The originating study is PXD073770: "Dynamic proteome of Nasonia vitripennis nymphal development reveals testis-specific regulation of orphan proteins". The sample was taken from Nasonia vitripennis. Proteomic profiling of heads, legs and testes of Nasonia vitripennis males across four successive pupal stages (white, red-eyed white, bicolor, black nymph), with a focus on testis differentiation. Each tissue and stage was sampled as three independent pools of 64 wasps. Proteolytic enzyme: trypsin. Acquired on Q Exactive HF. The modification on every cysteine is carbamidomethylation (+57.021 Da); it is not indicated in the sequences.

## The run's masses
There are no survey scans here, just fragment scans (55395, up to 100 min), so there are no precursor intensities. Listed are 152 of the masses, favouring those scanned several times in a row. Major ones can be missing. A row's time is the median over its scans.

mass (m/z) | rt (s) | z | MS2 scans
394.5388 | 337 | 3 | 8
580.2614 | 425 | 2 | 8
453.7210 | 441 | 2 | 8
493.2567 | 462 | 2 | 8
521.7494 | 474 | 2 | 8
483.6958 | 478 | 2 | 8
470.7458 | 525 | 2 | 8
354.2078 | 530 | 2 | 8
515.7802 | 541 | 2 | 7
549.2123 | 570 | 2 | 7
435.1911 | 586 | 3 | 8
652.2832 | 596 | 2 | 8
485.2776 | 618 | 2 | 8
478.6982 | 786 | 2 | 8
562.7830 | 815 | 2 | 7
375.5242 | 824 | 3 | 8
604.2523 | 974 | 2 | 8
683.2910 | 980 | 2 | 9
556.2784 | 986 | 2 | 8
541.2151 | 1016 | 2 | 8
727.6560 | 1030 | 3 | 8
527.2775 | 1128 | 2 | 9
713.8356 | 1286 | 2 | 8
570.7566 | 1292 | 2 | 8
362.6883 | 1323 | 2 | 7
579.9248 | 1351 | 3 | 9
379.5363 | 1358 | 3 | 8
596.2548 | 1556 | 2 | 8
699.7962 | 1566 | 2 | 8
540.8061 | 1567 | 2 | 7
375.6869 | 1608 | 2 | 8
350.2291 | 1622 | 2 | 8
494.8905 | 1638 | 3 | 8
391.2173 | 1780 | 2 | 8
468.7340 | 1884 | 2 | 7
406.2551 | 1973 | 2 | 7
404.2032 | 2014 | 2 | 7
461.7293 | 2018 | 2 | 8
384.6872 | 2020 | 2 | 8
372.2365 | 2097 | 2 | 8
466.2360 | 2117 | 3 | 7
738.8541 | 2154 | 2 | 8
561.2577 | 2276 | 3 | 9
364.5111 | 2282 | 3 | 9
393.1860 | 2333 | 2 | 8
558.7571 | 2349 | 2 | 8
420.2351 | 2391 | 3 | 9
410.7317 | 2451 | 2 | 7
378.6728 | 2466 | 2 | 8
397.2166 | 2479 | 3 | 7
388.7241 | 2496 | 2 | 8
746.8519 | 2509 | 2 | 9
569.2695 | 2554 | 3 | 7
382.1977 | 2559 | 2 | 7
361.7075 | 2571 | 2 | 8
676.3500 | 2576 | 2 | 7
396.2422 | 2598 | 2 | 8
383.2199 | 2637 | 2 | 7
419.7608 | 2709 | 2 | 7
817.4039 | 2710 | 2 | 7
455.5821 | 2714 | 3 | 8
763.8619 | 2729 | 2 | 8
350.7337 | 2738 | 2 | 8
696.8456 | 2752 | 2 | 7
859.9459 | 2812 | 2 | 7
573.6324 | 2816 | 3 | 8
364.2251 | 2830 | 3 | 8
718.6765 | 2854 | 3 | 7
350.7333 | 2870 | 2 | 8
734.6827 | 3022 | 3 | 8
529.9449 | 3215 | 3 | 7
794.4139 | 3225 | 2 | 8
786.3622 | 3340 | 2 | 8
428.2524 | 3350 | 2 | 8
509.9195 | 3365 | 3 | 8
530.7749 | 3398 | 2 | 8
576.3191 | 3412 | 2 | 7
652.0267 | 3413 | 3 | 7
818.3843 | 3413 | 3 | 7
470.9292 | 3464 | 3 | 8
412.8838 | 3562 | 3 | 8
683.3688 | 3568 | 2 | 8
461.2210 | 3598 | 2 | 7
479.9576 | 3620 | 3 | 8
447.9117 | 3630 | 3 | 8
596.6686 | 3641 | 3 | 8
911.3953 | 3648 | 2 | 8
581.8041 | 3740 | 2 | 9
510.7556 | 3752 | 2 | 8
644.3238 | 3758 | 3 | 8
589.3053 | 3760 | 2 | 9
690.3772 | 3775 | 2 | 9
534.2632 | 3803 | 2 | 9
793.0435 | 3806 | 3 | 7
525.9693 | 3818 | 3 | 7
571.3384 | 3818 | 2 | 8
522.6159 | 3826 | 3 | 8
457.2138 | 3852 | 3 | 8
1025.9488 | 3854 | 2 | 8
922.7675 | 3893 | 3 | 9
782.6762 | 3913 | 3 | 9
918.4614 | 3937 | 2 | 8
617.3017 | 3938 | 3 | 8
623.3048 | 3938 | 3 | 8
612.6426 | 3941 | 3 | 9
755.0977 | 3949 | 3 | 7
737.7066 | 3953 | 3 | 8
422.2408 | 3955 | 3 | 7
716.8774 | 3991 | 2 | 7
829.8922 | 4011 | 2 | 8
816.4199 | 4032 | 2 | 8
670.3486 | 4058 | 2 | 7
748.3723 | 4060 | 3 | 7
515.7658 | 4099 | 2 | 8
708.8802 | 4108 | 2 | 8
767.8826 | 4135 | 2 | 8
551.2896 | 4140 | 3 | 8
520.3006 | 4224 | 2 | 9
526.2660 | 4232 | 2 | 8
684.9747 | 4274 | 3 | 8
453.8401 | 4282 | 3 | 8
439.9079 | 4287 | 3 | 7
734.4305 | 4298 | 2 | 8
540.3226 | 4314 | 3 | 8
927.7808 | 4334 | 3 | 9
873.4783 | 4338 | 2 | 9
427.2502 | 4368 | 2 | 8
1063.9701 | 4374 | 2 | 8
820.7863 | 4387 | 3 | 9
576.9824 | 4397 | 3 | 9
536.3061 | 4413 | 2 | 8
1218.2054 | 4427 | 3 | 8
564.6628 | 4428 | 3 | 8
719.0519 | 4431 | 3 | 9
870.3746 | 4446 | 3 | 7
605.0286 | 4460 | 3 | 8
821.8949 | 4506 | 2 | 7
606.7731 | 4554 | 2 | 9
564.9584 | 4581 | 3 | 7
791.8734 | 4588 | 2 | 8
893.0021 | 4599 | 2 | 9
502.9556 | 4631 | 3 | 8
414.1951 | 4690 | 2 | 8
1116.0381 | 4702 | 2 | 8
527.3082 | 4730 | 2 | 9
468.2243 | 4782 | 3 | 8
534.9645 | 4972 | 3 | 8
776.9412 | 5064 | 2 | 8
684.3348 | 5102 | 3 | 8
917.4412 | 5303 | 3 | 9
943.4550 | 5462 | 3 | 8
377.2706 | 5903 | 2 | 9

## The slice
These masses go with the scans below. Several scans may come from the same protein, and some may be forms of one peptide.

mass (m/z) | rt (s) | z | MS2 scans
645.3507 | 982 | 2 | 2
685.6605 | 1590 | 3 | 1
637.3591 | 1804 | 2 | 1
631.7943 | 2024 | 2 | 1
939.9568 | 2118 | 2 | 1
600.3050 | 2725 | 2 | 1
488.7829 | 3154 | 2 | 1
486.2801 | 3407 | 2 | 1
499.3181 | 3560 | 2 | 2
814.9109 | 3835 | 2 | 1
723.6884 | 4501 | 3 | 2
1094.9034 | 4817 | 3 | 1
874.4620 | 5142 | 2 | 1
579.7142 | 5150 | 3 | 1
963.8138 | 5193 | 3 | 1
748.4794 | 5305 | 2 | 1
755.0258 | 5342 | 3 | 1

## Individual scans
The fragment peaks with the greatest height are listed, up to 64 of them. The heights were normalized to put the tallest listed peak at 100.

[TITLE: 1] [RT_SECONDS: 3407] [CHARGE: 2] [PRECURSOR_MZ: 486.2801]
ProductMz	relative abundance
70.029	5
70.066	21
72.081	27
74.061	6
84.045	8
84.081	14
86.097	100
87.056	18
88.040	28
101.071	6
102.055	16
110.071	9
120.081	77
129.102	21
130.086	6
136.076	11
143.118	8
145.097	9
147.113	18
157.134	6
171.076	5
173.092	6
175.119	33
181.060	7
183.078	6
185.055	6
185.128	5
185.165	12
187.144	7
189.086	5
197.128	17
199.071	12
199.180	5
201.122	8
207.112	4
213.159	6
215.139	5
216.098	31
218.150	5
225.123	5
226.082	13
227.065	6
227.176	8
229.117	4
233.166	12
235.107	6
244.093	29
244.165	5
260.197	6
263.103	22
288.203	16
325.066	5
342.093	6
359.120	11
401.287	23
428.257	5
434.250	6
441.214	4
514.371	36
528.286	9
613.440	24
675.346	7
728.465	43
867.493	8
Peptide: NEDVLLLR 0.99
Annotation: 175.119 [y1] | 288.203 [y2] | 401.287 [y3] | 514.371 [y4] | 613.440 [y5] | 728.465 [y6] | 244.093 [b2] | 359.120 [b3] | 226.082 [b2-H2O] | 227.065 [b2-NH3] | 342.093 [b3-NH3] | 87.056 [a1] | 216.098 [a2] | 185.165 [int. VL-CO] | 199.180 [int. LL-CO] | 213.159 [int. VL] | 227.176 [int. LL] | 72.081 [imm. V] | 84.045 [imm. E-H2O] | 86.097 [imm. L/I] | 88.040 [imm. D] | 102.055 [imm. E]

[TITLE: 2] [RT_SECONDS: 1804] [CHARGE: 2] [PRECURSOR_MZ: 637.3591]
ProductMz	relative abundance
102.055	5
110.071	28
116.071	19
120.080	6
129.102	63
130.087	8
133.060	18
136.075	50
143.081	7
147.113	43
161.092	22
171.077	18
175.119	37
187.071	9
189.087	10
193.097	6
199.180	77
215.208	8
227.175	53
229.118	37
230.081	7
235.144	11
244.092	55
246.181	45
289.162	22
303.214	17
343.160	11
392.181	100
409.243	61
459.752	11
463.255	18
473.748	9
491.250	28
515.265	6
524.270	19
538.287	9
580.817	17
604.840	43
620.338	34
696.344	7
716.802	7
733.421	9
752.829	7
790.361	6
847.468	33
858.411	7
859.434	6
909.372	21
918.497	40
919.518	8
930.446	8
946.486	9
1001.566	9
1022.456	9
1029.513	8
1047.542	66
Peptide: LLEANLTSEKR 0.99
Annotation: 175.119 [y1] | 303.214 [y2] | 620.338 [y5] | 733.421 [y6] | 847.468 [y7] | 918.497 [y8] | 459.752 [y8²⁺] | 1047.542 [y9] | 524.270 [y9²⁺] | 580.817 [y10²⁺] | 227.175 [b2] | 515.265 [y9-H2O²⁺] | 409.243 [b4-H2O] | 199.180 [a2] | 102.055 [imm. E]

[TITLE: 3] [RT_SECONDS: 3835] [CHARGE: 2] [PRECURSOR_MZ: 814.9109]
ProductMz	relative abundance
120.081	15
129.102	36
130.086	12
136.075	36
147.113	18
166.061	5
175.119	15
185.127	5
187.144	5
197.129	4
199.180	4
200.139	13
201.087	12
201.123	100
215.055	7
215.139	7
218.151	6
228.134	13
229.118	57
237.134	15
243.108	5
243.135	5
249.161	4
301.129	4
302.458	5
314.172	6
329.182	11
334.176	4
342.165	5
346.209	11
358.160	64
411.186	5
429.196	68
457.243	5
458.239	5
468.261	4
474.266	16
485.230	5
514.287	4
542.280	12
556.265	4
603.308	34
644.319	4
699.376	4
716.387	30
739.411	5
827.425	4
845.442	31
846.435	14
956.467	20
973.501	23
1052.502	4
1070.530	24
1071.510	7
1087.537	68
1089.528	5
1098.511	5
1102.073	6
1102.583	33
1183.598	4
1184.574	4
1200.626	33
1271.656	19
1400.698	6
Peptide: DIEALNQEIEQQAK 0.99
Annotation: 147.113 [y1] | 218.151 [y2] | 346.209 [y3] | 474.266 [y4] | 603.308 [y5] | 716.387 [y6] | 845.442 [y7] | 973.501 [y8] | 1087.537 [y9] | 1200.626 [y10] | 1271.656 [y11] | 1400.698 [y12] | 229.118 [b2] | 358.160 [b3] | 429.196 [b4] | 542.280 [b5] | 129.102 [y1-H2O] | 130.086 [y1-NH3] | 200.139 [y2-H2O] | 329.182 [y3-NH3] | 457.243 [y4-NH3] | 827.425 [y7-H2O] | 956.467 [y8-NH3] | 1183.598 [y10-NH3] | 411.186 [b4-H2O] | 201.123 [a2] | 514.287 [a5] | 185.127 [int. AL] | 201.087 [int. EA] | 215.139 [int. IE-CO] | 228.134 [int. LN] | 243.108 [int. NQ] | 243.135 [int. IE] | 314.172 [int. IEA]

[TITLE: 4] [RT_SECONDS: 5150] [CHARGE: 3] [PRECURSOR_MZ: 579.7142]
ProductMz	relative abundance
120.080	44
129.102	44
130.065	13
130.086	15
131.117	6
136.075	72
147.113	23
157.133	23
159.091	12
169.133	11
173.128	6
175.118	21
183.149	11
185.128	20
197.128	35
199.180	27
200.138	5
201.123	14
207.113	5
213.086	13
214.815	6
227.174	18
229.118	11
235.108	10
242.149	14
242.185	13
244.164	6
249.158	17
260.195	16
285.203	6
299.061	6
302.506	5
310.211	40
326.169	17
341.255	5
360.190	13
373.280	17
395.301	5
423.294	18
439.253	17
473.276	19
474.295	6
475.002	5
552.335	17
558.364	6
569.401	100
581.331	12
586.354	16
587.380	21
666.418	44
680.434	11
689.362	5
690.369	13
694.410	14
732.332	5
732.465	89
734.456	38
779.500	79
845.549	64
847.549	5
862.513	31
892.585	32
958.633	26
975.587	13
Peptide: LKVPDLLILYPVIIK 0.99
Annotation: 147.113 [y1] | 260.195 [y2] | 373.280 [y3] | 569.401 [y5] | 285.203 [y5²⁺] | 732.465 [y6] | 845.549 [y7] | 958.633 [y8] | 242.185 [b2] | 341.255 [b3] | 666.418 [b6] | 779.500 [b7] | 892.585 [b8] | 129.102 [y1-H2O] | 130.086 [y1-NH3] | 169.133 [int. VP-CO] | 197.128 [int. VP] | 199.180 [int. LL-CO] | 201.123 [int. DL-CO] | 213.086 [int. PD] | 227.174 [int. LL] | 229.118 [int. DL] | 310.211 [int. PVI] | 326.169 [int. PDL] | 360.190 [int. YPV] | 423.294 [int. PVII] | 439.253 [int. PDLL] | 473.276 [int. LYPV] | 552.335 [int. PDLLI] | 136.075 [imm. Y]

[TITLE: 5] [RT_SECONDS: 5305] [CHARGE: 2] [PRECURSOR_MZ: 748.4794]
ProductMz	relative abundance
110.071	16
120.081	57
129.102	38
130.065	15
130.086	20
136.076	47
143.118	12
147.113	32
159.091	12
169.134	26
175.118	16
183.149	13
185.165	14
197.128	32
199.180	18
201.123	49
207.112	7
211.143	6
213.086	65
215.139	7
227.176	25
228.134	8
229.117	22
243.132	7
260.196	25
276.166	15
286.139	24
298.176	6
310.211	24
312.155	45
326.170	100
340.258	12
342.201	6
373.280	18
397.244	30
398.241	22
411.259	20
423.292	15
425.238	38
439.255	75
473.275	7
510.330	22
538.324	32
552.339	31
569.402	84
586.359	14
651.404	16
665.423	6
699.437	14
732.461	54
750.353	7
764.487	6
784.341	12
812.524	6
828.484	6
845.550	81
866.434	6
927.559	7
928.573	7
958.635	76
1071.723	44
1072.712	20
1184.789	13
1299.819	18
Compared with scan 4, the neutral mass is about 241.18 Da lighter. The peaks in common include scan 4's y1, y2, y3, y5, y6, y7 and y8. Shifted by that mass: scan 4's b6 to 425.238 (b4 here), b7 to 538.324 (b5 here), b8 to 651.404 (b6 here).
Peptide: VPDLLILYPVIIK 0.99
Annotation: 147.113 [y1] | 260.196 [y2] | 373.280 [y3] | 569.402 [y5] | 732.461 [y6] | 845.550 [y7] | 958.635 [y8] | 1071.723 [y9] | 1184.789 [y10] | 1299.819 [y11] | 197.128 [b2] | 312.155 [b3] | 425.238 [b4] | 538.324 [b5] | 651.404 [b6] | 764.487 [b7] | 927.559 [b8] | 129.102 [y1-H2O] | 130.086 [y1-NH3] | 169.134 [a2] | 397.244 [a4] | 510.330 [a5] | 199.180 [int. LL-CO] | 201.123 [int. DL-CO] | 213.086 [int. PD] | 227.176 [int. LL] | 229.117 [int. DL] | 310.211 [int. PVI] | 326.170 [int. PDL] | 340.258 [int. LLI] | 342.201 [int. DLL] | 423.292 [int. PVII] | 439.255 [int. PDLL] | 473.275 [int. LYPV] | 552.339 [int. PDLLI] | 665.423 [int. PDLLIL] | 136.076 [imm. Y]

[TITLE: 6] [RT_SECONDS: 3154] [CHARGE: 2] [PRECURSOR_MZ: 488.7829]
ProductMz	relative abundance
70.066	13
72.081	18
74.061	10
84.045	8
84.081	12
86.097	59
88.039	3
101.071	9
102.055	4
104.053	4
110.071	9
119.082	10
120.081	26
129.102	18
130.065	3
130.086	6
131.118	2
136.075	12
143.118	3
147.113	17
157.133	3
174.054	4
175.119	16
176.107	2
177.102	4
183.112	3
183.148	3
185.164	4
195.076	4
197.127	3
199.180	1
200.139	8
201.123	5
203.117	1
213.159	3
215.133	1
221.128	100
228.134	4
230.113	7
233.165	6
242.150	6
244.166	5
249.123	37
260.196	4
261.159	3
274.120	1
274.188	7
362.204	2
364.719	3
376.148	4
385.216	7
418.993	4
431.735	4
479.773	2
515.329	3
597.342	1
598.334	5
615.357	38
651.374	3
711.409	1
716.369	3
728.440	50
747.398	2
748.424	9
Peptide: TFLQNVVR 0.98
Annotation: 175.119 [y1] | 274.188 [y2] | 615.357 [y5] | 728.440 [y6] | 249.123 [b2] | 362.204 [b3] | 598.334 [y5-NH3] | 711.409 [y6-NH3] | 74.061 [a1] | 221.128 [a2] | 479.773 [precursor-H2O²⁺] | 233.165 [int. FL-CO] | 242.150 [int. LQ] | 261.159 [int. FL] | 72.081 [imm. V] | 84.045 [imm. Q-NH3] | 86.097 [imm. L/I] | 101.071 [imm. Q] | 120.081 [imm. F]

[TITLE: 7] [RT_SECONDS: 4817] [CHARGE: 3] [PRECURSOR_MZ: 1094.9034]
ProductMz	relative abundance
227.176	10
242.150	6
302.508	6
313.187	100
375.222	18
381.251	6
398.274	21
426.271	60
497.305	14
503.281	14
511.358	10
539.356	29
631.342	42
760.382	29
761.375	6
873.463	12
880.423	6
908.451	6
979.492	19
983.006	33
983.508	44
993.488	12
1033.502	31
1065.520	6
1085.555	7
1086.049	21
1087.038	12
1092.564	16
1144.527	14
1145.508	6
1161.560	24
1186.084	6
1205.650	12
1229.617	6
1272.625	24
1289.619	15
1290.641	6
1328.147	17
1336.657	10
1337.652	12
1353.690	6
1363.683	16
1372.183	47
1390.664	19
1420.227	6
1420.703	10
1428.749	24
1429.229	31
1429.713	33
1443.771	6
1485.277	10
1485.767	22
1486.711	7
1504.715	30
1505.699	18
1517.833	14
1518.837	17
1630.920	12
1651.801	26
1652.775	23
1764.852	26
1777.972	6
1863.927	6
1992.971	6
Peptide: LAQLIAQSSQLHQVLFNTQQCLEGAQVEK with an M+1 precursor 0.99
Annotation: 375.222 [y3] | 503.281 [y4] | 631.342 [y6] | 760.382 [y7] | 873.463 [y8] | 1033.502 [y9] | 1161.560 [y10] | 1289.619 [y11] | 1390.664 [y12] | 1504.715 [y13] | 1651.801 [y14] | 1764.852 [y15] | 1863.927 [y16] | 1272.625 [y22²⁺] | 1336.657 [y23²⁺] | 1372.183 [y24²⁺] | 1485.277 [y26²⁺] | 313.187 [b3] | 426.271 [b4] | 539.356 [b5] | 1517.833 [b14] | 1630.920 [b15] | 1777.972 [b16] | 1144.527 [y10-NH3] | 1486.711 [y13-H2O] | 1328.147 [y23-NH3²⁺] | 1363.683 [y24-NH3²⁺] | 1420.227 [y25-NH3²⁺] | 398.274 [a4] | 511.358 [a5] | 227.176 [int. LI] | 242.150 [int. QL] | 1485.767 [y26²⁺ isotope] | 1518.837 [b14 isotope]

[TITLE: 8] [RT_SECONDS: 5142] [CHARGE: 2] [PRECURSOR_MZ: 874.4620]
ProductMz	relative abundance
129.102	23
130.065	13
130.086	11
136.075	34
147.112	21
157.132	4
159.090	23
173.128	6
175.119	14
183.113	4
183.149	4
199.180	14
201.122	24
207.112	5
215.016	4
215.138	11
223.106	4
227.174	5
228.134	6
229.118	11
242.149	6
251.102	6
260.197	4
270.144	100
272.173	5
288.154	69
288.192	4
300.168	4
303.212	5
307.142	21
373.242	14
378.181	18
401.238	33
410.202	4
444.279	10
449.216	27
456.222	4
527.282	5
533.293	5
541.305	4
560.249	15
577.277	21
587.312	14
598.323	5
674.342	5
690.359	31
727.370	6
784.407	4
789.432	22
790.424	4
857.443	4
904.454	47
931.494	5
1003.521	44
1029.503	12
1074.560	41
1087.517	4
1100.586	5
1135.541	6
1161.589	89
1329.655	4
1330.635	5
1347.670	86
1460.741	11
Peptide: SSLIWSAVDVLQAACK 0.90
Annotation: 147.112 [y1] | 307.142 [y2] | 378.181 [y3] | 449.216 [y4] | 577.277 [y5] | 690.359 [y6] | 789.432 [y7] | 904.454 [y8] | 1003.521 [y9] | 1074.560 [y10] | 1161.589 [y11] | 1347.670 [y12] | 1460.741 [y13] | 288.154 [b3] | 401.238 [b4] | 587.312 [b5] | 674.342 [b6] | 129.102 [y1-H2O] | 130.086 [y1-NH3] | 560.249 [y5-NH3] | 1329.655 [y12-H2O] | 1330.635 [y12-NH3] | 270.144 [b3-H2O] | 727.370 [b7-H2O] | 373.242 [a4] | 173.128 [int. SL-CO] | 183.113 [int. SL-H2O] | 199.180 [int. LI-CO] | 201.122 [int. SL] | 227.174 [int. LI] | 242.149 [int. LQ] | 272.173 [int. IW-CO] | 300.168 [int. IW] | 159.090 [imm. W]

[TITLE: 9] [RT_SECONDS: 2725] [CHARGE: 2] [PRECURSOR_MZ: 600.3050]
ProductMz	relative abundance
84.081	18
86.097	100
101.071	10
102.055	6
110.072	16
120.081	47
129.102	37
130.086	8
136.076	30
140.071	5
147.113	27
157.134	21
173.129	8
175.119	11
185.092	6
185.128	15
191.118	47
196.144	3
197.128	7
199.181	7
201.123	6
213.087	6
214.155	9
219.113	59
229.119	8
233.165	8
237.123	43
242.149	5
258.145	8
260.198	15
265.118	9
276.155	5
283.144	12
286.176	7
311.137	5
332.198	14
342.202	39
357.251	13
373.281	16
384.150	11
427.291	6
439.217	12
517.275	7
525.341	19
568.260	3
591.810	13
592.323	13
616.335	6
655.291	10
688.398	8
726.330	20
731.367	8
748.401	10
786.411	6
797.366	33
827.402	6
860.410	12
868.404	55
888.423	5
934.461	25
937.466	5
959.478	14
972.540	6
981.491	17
Peptide: AFIAAASEYEK 0.90
Annotation: 147.113 [y1] | 276.155 [y2] | 439.217 [y3] | 568.260 [y4] | 655.291 [y5] | 726.330 [y6] | 797.366 [y7] | 868.404 [y8] | 981.491 [y9] | 219.113 [b2] | 332.198 [b3] | 129.102 [y1-H2O] | 130.086 [y1-NH3] | 258.145 [y2-H2O] | 191.118 [a2] | 157.134 [int. IA-CO] | 185.128 [int. IA] | 84.081 [imm. K-NH3] | 86.097 [imm. L/I] | 102.055 [imm. E] | 120.081 [imm. F] | 136.076 [imm. Y]
Probable co-eluting peptide: QLVEDVVENR/2 at m/z 600.81, with 175.119 [y1] | 242.149 [b2] | 517.275 [y4] | 731.367 [y6] | 860.410 [y7] | 959.478 [y8]

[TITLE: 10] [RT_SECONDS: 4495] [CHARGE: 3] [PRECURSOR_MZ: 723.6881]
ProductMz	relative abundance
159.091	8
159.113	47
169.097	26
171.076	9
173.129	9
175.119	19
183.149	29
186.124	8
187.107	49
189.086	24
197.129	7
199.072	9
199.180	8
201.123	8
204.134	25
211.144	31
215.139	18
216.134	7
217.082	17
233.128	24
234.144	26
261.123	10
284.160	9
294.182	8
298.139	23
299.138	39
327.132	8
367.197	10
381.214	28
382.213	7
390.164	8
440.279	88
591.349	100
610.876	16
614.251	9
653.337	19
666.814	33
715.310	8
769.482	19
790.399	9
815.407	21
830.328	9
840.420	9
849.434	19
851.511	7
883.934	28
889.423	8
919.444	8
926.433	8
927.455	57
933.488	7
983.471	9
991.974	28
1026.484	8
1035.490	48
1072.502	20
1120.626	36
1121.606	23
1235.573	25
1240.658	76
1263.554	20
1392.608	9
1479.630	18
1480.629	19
Peptide: VSESSTSNHPYEFLPLFSK 0.99
Annotation: 234.144 [y2] | 381.214 [y3] | 591.349 [y5] | 1240.658 [y10] | 840.420 [y14²⁺] | 883.934 [y15²⁺] | 927.455 [y16²⁺] | 991.974 [y17²⁺] | 1035.490 [y18²⁺] | 187.107 [b2] | 216.134 [y2-H2O] | 983.471 [y17-NH3²⁺] | 1026.484 [y18-H2O²⁺] | 169.097 [b2-H2O] | 298.139 [b3-H2O] | 159.113 [a2] | 171.076 [int. ST-H2O] | 183.149 [int. LP-CO] | 189.086 [int. ST] | 199.072 [int. SE-H2O] | 211.144 [int. LP] | 217.082 [int. SE] | 233.128 [int. PY-CO] | 261.123 [int. PY] | 390.164 [int. PYE]

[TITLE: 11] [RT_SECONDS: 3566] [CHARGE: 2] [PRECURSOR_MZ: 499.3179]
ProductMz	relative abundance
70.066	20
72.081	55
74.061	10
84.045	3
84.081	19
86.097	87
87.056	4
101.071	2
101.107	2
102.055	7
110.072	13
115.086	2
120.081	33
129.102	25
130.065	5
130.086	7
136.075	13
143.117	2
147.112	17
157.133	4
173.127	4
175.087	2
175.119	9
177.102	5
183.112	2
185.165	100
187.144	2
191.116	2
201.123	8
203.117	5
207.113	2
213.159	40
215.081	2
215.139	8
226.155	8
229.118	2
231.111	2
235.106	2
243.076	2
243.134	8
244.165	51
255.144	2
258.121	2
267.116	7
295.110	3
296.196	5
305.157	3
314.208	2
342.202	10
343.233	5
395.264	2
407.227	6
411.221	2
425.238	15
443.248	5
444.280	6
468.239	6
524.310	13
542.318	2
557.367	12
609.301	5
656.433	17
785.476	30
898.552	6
Peptide: VLEVLTVPK 0.99
Annotation: 147.112 [y1] | 244.165 [y2] | 343.233 [y3] | 444.280 [y4] | 557.367 [y5] | 656.433 [y6] | 785.476 [y7] | 898.552 [y8] | 213.159 [b2] | 342.202 [b3] | 129.102 [y1-H2O] | 130.086 [y1-NH3] | 226.155 [y2-H2O] | 185.165 [a2] | 314.208 [a3] | 173.127 [int. TV-CO] | 183.112 [int. TV-H2O] | 187.144 [int. LT-CO] | 201.123 [int. TV] | 215.139 [int. LT] | 229.118 [int. EV] | 243.134 [int. LE] | 443.248 [int. EVLT] | 70.066 [imm. P] | 72.081 [imm. V] | 74.061 [imm. T] | 84.045 [imm. E-H2O] | 84.081 [imm. K-NH3] | 86.097 [imm. L/I] | 101.107 [imm. K] | 102.055 [imm. E]

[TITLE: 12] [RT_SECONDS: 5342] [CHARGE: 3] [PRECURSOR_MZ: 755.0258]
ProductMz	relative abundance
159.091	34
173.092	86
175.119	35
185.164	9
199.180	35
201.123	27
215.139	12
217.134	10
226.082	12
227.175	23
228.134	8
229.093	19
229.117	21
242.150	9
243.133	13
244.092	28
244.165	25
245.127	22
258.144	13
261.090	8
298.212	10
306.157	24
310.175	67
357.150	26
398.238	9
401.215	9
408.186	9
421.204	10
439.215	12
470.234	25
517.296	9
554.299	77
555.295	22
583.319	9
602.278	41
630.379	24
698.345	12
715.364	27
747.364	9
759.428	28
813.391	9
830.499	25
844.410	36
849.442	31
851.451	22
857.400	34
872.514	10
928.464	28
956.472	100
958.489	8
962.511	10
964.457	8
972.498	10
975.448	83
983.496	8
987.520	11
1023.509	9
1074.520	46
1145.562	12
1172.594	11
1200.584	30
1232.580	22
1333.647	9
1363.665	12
Peptide: NNQLLDMTTSAVMELYEYK 0.99
Annotation: 310.175 [y2] | 439.215 [y3] | 602.278 [y4] | 715.364 [y5] | 844.410 [y6] | 975.448 [y7] | 1074.520 [y8] | 1145.562 [y9] | 1232.580 [y10] | 1333.647 [y11] | 229.093 [b2] | 357.150 [b3] | 470.234 [b4] | 583.319 [b5] | 698.345 [b6] | 421.204 [y3-H2O] | 258.144 [int. SAV]

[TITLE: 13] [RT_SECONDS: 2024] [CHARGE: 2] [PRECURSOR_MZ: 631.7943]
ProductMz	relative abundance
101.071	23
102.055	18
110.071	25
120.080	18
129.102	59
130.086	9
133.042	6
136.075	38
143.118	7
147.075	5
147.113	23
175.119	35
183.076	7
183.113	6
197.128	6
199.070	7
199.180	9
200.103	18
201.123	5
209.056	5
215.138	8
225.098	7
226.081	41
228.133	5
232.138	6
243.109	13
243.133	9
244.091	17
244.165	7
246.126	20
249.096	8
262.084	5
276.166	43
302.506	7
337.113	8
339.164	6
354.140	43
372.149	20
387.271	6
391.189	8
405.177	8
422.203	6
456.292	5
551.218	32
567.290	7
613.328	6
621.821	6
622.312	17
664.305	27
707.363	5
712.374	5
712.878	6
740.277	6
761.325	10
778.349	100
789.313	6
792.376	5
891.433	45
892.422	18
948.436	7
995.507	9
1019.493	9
Peptide: ENQINLCDTR 0.99
Annotation: 175.119 [y1] | 276.166 [y2] | 391.189 [y3] | 551.218 [y4] | 664.305 [y5] | 778.349 [y6] | 891.433 [y7] | 1019.493 [y8] | 244.091 [b2] | 372.149 [b3] | 761.325 [y6-NH3] | 226.081 [b2-H2O] | 354.140 [b3-H2O] | 102.055 [a1] | 228.133 [int. IN] | 243.109 [int. NQ] | 101.071 [imm. Q] | 133.042 [imm. C(cam)]

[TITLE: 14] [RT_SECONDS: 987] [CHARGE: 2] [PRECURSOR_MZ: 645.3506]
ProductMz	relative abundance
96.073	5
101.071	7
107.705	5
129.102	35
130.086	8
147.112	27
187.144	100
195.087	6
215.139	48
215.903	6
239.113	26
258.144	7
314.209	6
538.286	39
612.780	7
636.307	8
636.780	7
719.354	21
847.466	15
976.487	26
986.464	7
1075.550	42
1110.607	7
Peptide: TIVEKEESVQK 0.99
Annotation: 147.112 [y1] | 719.354 [y6] | 847.466 [y7] | 976.487 [y8] | 1075.550 [y9] | 538.286 [y9²⁺] | 215.139 [b2] | 314.209 [b3] | 129.102 [y1-H2O] | 130.086 [y1-NH3] | 258.144 [y2-NH3] | 187.144 [a2] | 101.071 [imm. Q]

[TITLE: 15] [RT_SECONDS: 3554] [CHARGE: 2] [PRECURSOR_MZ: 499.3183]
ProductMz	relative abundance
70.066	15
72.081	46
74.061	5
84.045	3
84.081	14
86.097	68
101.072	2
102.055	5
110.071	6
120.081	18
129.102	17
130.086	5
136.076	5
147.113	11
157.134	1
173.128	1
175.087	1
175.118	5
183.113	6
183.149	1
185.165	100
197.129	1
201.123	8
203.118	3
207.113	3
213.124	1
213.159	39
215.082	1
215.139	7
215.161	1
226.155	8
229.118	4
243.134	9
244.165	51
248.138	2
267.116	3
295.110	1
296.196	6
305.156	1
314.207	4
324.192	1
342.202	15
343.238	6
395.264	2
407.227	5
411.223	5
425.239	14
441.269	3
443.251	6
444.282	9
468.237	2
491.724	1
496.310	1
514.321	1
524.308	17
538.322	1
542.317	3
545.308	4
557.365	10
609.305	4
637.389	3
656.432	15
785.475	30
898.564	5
Same precursor as scan 11 and at about the same time. Shared peaks include scan 11's b3, y1, y2, y4, y5, y6, y7 and y8.
Peptide: VLEVLTVPK 0.99
Annotation: 147.113 [y1] | 244.165 [y2] | 444.282 [y4] | 557.365 [y5] | 656.432 [y6] | 785.475 [y7] | 898.564 [y8] | 213.159 [b2] | 342.202 [b3] | 441.269 [b4] | 129.102 [y1-H2O] | 130.086 [y1-NH3] | 226.155 [y2-H2O] | 324.192 [b3-H2O] | 637.389 [b6-H2O] | 185.165 [a2] | 314.207 [a3] | 173.128 [int. TV-CO] | 183.113 [int. TV-H2O] | 197.129 [int. VP] | 201.123 [int. TV] | 215.139 [int. LT] | 229.118 [int. EV] | 243.134 [int. LE] | 443.251 [int. EVLT] | 70.066 [imm. P] | 72.081 [imm. V] | 74.061 [imm. T] | 84.045 [imm. E-H2O] | 84.081 [imm. K-NH3] | 86.097 [imm. L/I] | 102.055 [imm. E]

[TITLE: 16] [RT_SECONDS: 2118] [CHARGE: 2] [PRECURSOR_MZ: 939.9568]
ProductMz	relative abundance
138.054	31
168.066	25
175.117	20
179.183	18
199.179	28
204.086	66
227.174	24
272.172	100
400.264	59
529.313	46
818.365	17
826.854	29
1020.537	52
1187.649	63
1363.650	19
Peptide: ILECNNDSQYIEKPR 0.99
Annotation: 175.117 [y1] | 272.172 [y2] | 400.264 [y3] | 529.313 [y4] | 1020.537 [y8] | 1363.650 [y11] | 826.854 [y13²⁺] | 227.174 [b2] | 199.179 [a2]

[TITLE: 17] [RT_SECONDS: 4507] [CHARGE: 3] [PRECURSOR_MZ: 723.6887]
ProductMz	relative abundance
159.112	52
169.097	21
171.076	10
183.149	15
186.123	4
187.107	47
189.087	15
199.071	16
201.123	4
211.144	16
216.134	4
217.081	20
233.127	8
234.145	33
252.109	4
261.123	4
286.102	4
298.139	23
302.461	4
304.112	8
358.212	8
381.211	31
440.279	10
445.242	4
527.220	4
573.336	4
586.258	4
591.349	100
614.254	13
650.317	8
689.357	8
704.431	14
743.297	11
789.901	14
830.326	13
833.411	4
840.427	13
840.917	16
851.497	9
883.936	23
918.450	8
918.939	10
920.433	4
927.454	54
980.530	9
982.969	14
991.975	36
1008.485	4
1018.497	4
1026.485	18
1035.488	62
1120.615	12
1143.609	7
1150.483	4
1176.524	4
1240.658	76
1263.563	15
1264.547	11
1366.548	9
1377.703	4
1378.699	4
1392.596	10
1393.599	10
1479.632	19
The same precursor as scan 10 and at about the same time. The peaks in common include scan 10's y3, y5, y10, y14²⁺, y15²⁺, y16²⁺, y17²⁺ and y18²⁺.
Peptide: VSESSTSNHPYEFLPLFSK 0.99
Annotation: 234.145 [y2] | 381.211 [y3] | 591.349 [y5] | 704.431 [y6] | 851.497 [y7] | 980.530 [y8] | 1143.609 [y9] | 1240.658 [y10] | 1377.703 [y11] | 689.357 [y11²⁺] | 789.901 [y13²⁺] | 840.427 [y14²⁺] | 883.936 [y15²⁺] | 927.454 [y16²⁺] | 991.975 [y17²⁺] | 1035.488 [y18²⁺] | 187.107 [b2] | 216.134 [y2-H2O] | 573.336 [y5-H2O] | 918.450 [y16-H2O²⁺] | 918.939 [y16-NH3²⁺] | 982.969 [y17-H2O²⁺] | 1026.485 [y18-H2O²⁺] | 169.097 [b2-H2O] | 298.139 [b3-H2O] | 586.258 [b11-H2O²⁺] | 159.112 [a2] | 171.076 [int. ST-H2O] | 183.149 [int. LP-CO] | 189.087 [int. ST] | 199.071 [int. SE-H2O] | 211.144 [int. LP] | 217.081 [int. SE] | 233.127 [int. PY-CO] | 252.109 [int. NH] | 261.123 [int. PY] | 286.102 [int. SES-H2O] | 304.112 [int. SES] | 358.212 [int. FLP] | 445.242 [int. PLFS] | 527.220 [int. HPYE] | 650.317 [int. PYEFL] | 1378.699 [y11 isotope]

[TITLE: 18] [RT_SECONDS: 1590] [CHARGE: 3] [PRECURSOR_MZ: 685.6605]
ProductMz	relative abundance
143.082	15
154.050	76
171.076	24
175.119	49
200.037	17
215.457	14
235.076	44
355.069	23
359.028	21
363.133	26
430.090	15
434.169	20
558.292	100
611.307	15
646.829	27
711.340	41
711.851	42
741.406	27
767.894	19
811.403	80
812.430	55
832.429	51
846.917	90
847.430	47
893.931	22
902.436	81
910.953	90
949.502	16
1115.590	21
Peptide: SM(ox)QASLEAASNHATSLQHR 0.99
Annotation: 175.119 [y1] | 741.406 [y6] | 812.430 [y7] | 949.502 [y8] | 611.307 [y11²⁺] | 646.829 [y12²⁺] | 711.340 [y13²⁺] | 767.894 [y14²⁺] | 811.403 [y15²⁺] | 846.917 [y16²⁺] | 910.953 [y17²⁺] | 235.076 [b2] | 363.133 [b3] | 434.169 [b4] | 902.436 [y17-NH3²⁺] | 171.076 [b2-CH4SO] | 143.082 [int. AA]

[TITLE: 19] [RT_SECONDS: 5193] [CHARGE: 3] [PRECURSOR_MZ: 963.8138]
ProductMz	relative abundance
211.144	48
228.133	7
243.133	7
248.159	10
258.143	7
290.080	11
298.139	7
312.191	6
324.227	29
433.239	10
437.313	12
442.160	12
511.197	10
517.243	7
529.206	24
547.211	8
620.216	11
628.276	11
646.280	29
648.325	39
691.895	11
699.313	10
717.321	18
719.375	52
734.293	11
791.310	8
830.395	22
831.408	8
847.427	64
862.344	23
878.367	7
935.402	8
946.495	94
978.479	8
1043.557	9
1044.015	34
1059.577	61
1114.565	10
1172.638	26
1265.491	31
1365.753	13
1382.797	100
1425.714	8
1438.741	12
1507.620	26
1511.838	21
Peptide: ECVSAVAGCMAELEPLLLVQANTNATK 0.99
Annotation: 248.159 [y2] | 433.239 [y4] | 648.325 [y6] | 719.375 [y7] | 847.427 [y8] | 946.495 [y9] | 1059.577 [y10] | 1382.797 [y13] | 691.895 [y13²⁺] | 1511.838 [y14] | 290.080 [b2] | 547.211 [b5] | 646.280 [b6] | 717.321 [b7] | 1265.491 [b12] | 1507.620 [b14] | 830.395 [y8-NH3] | 1365.753 [y13-NH3] | 529.206 [b5-H2O] | 628.276 [b6-H2O] | 699.313 [b7-H2O] | 211.144 [int. PL] | 228.133 [int. VQ] | 243.133 [int. EL] | 258.143 [int. VSA] | 324.227 [int. PLL] | 437.313 [int. PLLL]

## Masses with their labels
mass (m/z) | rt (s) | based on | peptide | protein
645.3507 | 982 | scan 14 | TIVEKEESVQK | Protein CIP2A (A0A7M7GB22)
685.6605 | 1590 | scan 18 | SM(ox)QASLEAASNHATSLQHR | Protein CIP2A (A0A7M7GB22)
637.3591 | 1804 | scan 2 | LLEANLTSEKR | Protein CIP2A (A0A7M7GB22)
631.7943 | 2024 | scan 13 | ENQINLCDTR | Protein CIP2A (A0A7M7GB22)
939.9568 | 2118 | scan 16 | ILECNNDSQYIEKPR | Protein CIP2A (A0A7M7GB22)
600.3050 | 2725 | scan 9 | AFIAAASEYEK | Protein CIP2A (A0A7M7GB22)
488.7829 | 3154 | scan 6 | TFLQNVVR | Protein CIP2A (A0A7M7GB22)
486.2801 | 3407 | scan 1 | NEDVLLLR | Protein CIP2A (A0A7M7GB22)
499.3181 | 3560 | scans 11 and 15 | VLEVLTVPK | Protein CIP2A (A0A7M7GB22)
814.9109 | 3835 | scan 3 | DIEALNQEIEQQAK | Protein CIP2A (A0A7M7GB22)
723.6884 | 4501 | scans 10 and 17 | VSESSTSNHPYEFLPLFSK | Protein CIP2A (A0A7M7GB22)
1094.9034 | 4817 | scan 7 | LAQLIAQSSQLHQVLFNTQQCLEGAQVEK with an M+1 precursor | Protein CIP2A (A0A7M7GB22)
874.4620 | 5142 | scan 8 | SSLIWSAVDVLQAACK | Protein CIP2A (A0A7M7GB22)
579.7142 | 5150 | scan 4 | LKVPDLLILYPVIIK | Protein CIP2A (A0A7M7GB22)
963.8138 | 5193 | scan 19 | ECVSAVAGCMAELEPLLLVQANTNATK | Protein CIP2A (A0A7M7GB22)
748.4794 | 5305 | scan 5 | VPDLLILYPVIIK | Protein CIP2A (A0A7M7GB22)
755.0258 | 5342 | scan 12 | NNQLLDMTTSAVMELYEYK | Protein CIP2A (A0A7M7GB22)

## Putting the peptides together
- Scans 1, 2, 3, 4, 5, 6, 7, 8, 9, 10, 11, 12, 13, 14, 15, 16, 17, 18 and 19: 17 peptides of Protein CIP2A (A0A7M7GB22). These scans cover residues 9-19, 70-85, 106-116, 188-195, 243-250, 308-322, 412-420, 428-442, 513-558, 577-595, 605-652, 688-697, 743-756 and 764-774 of its 799 residues.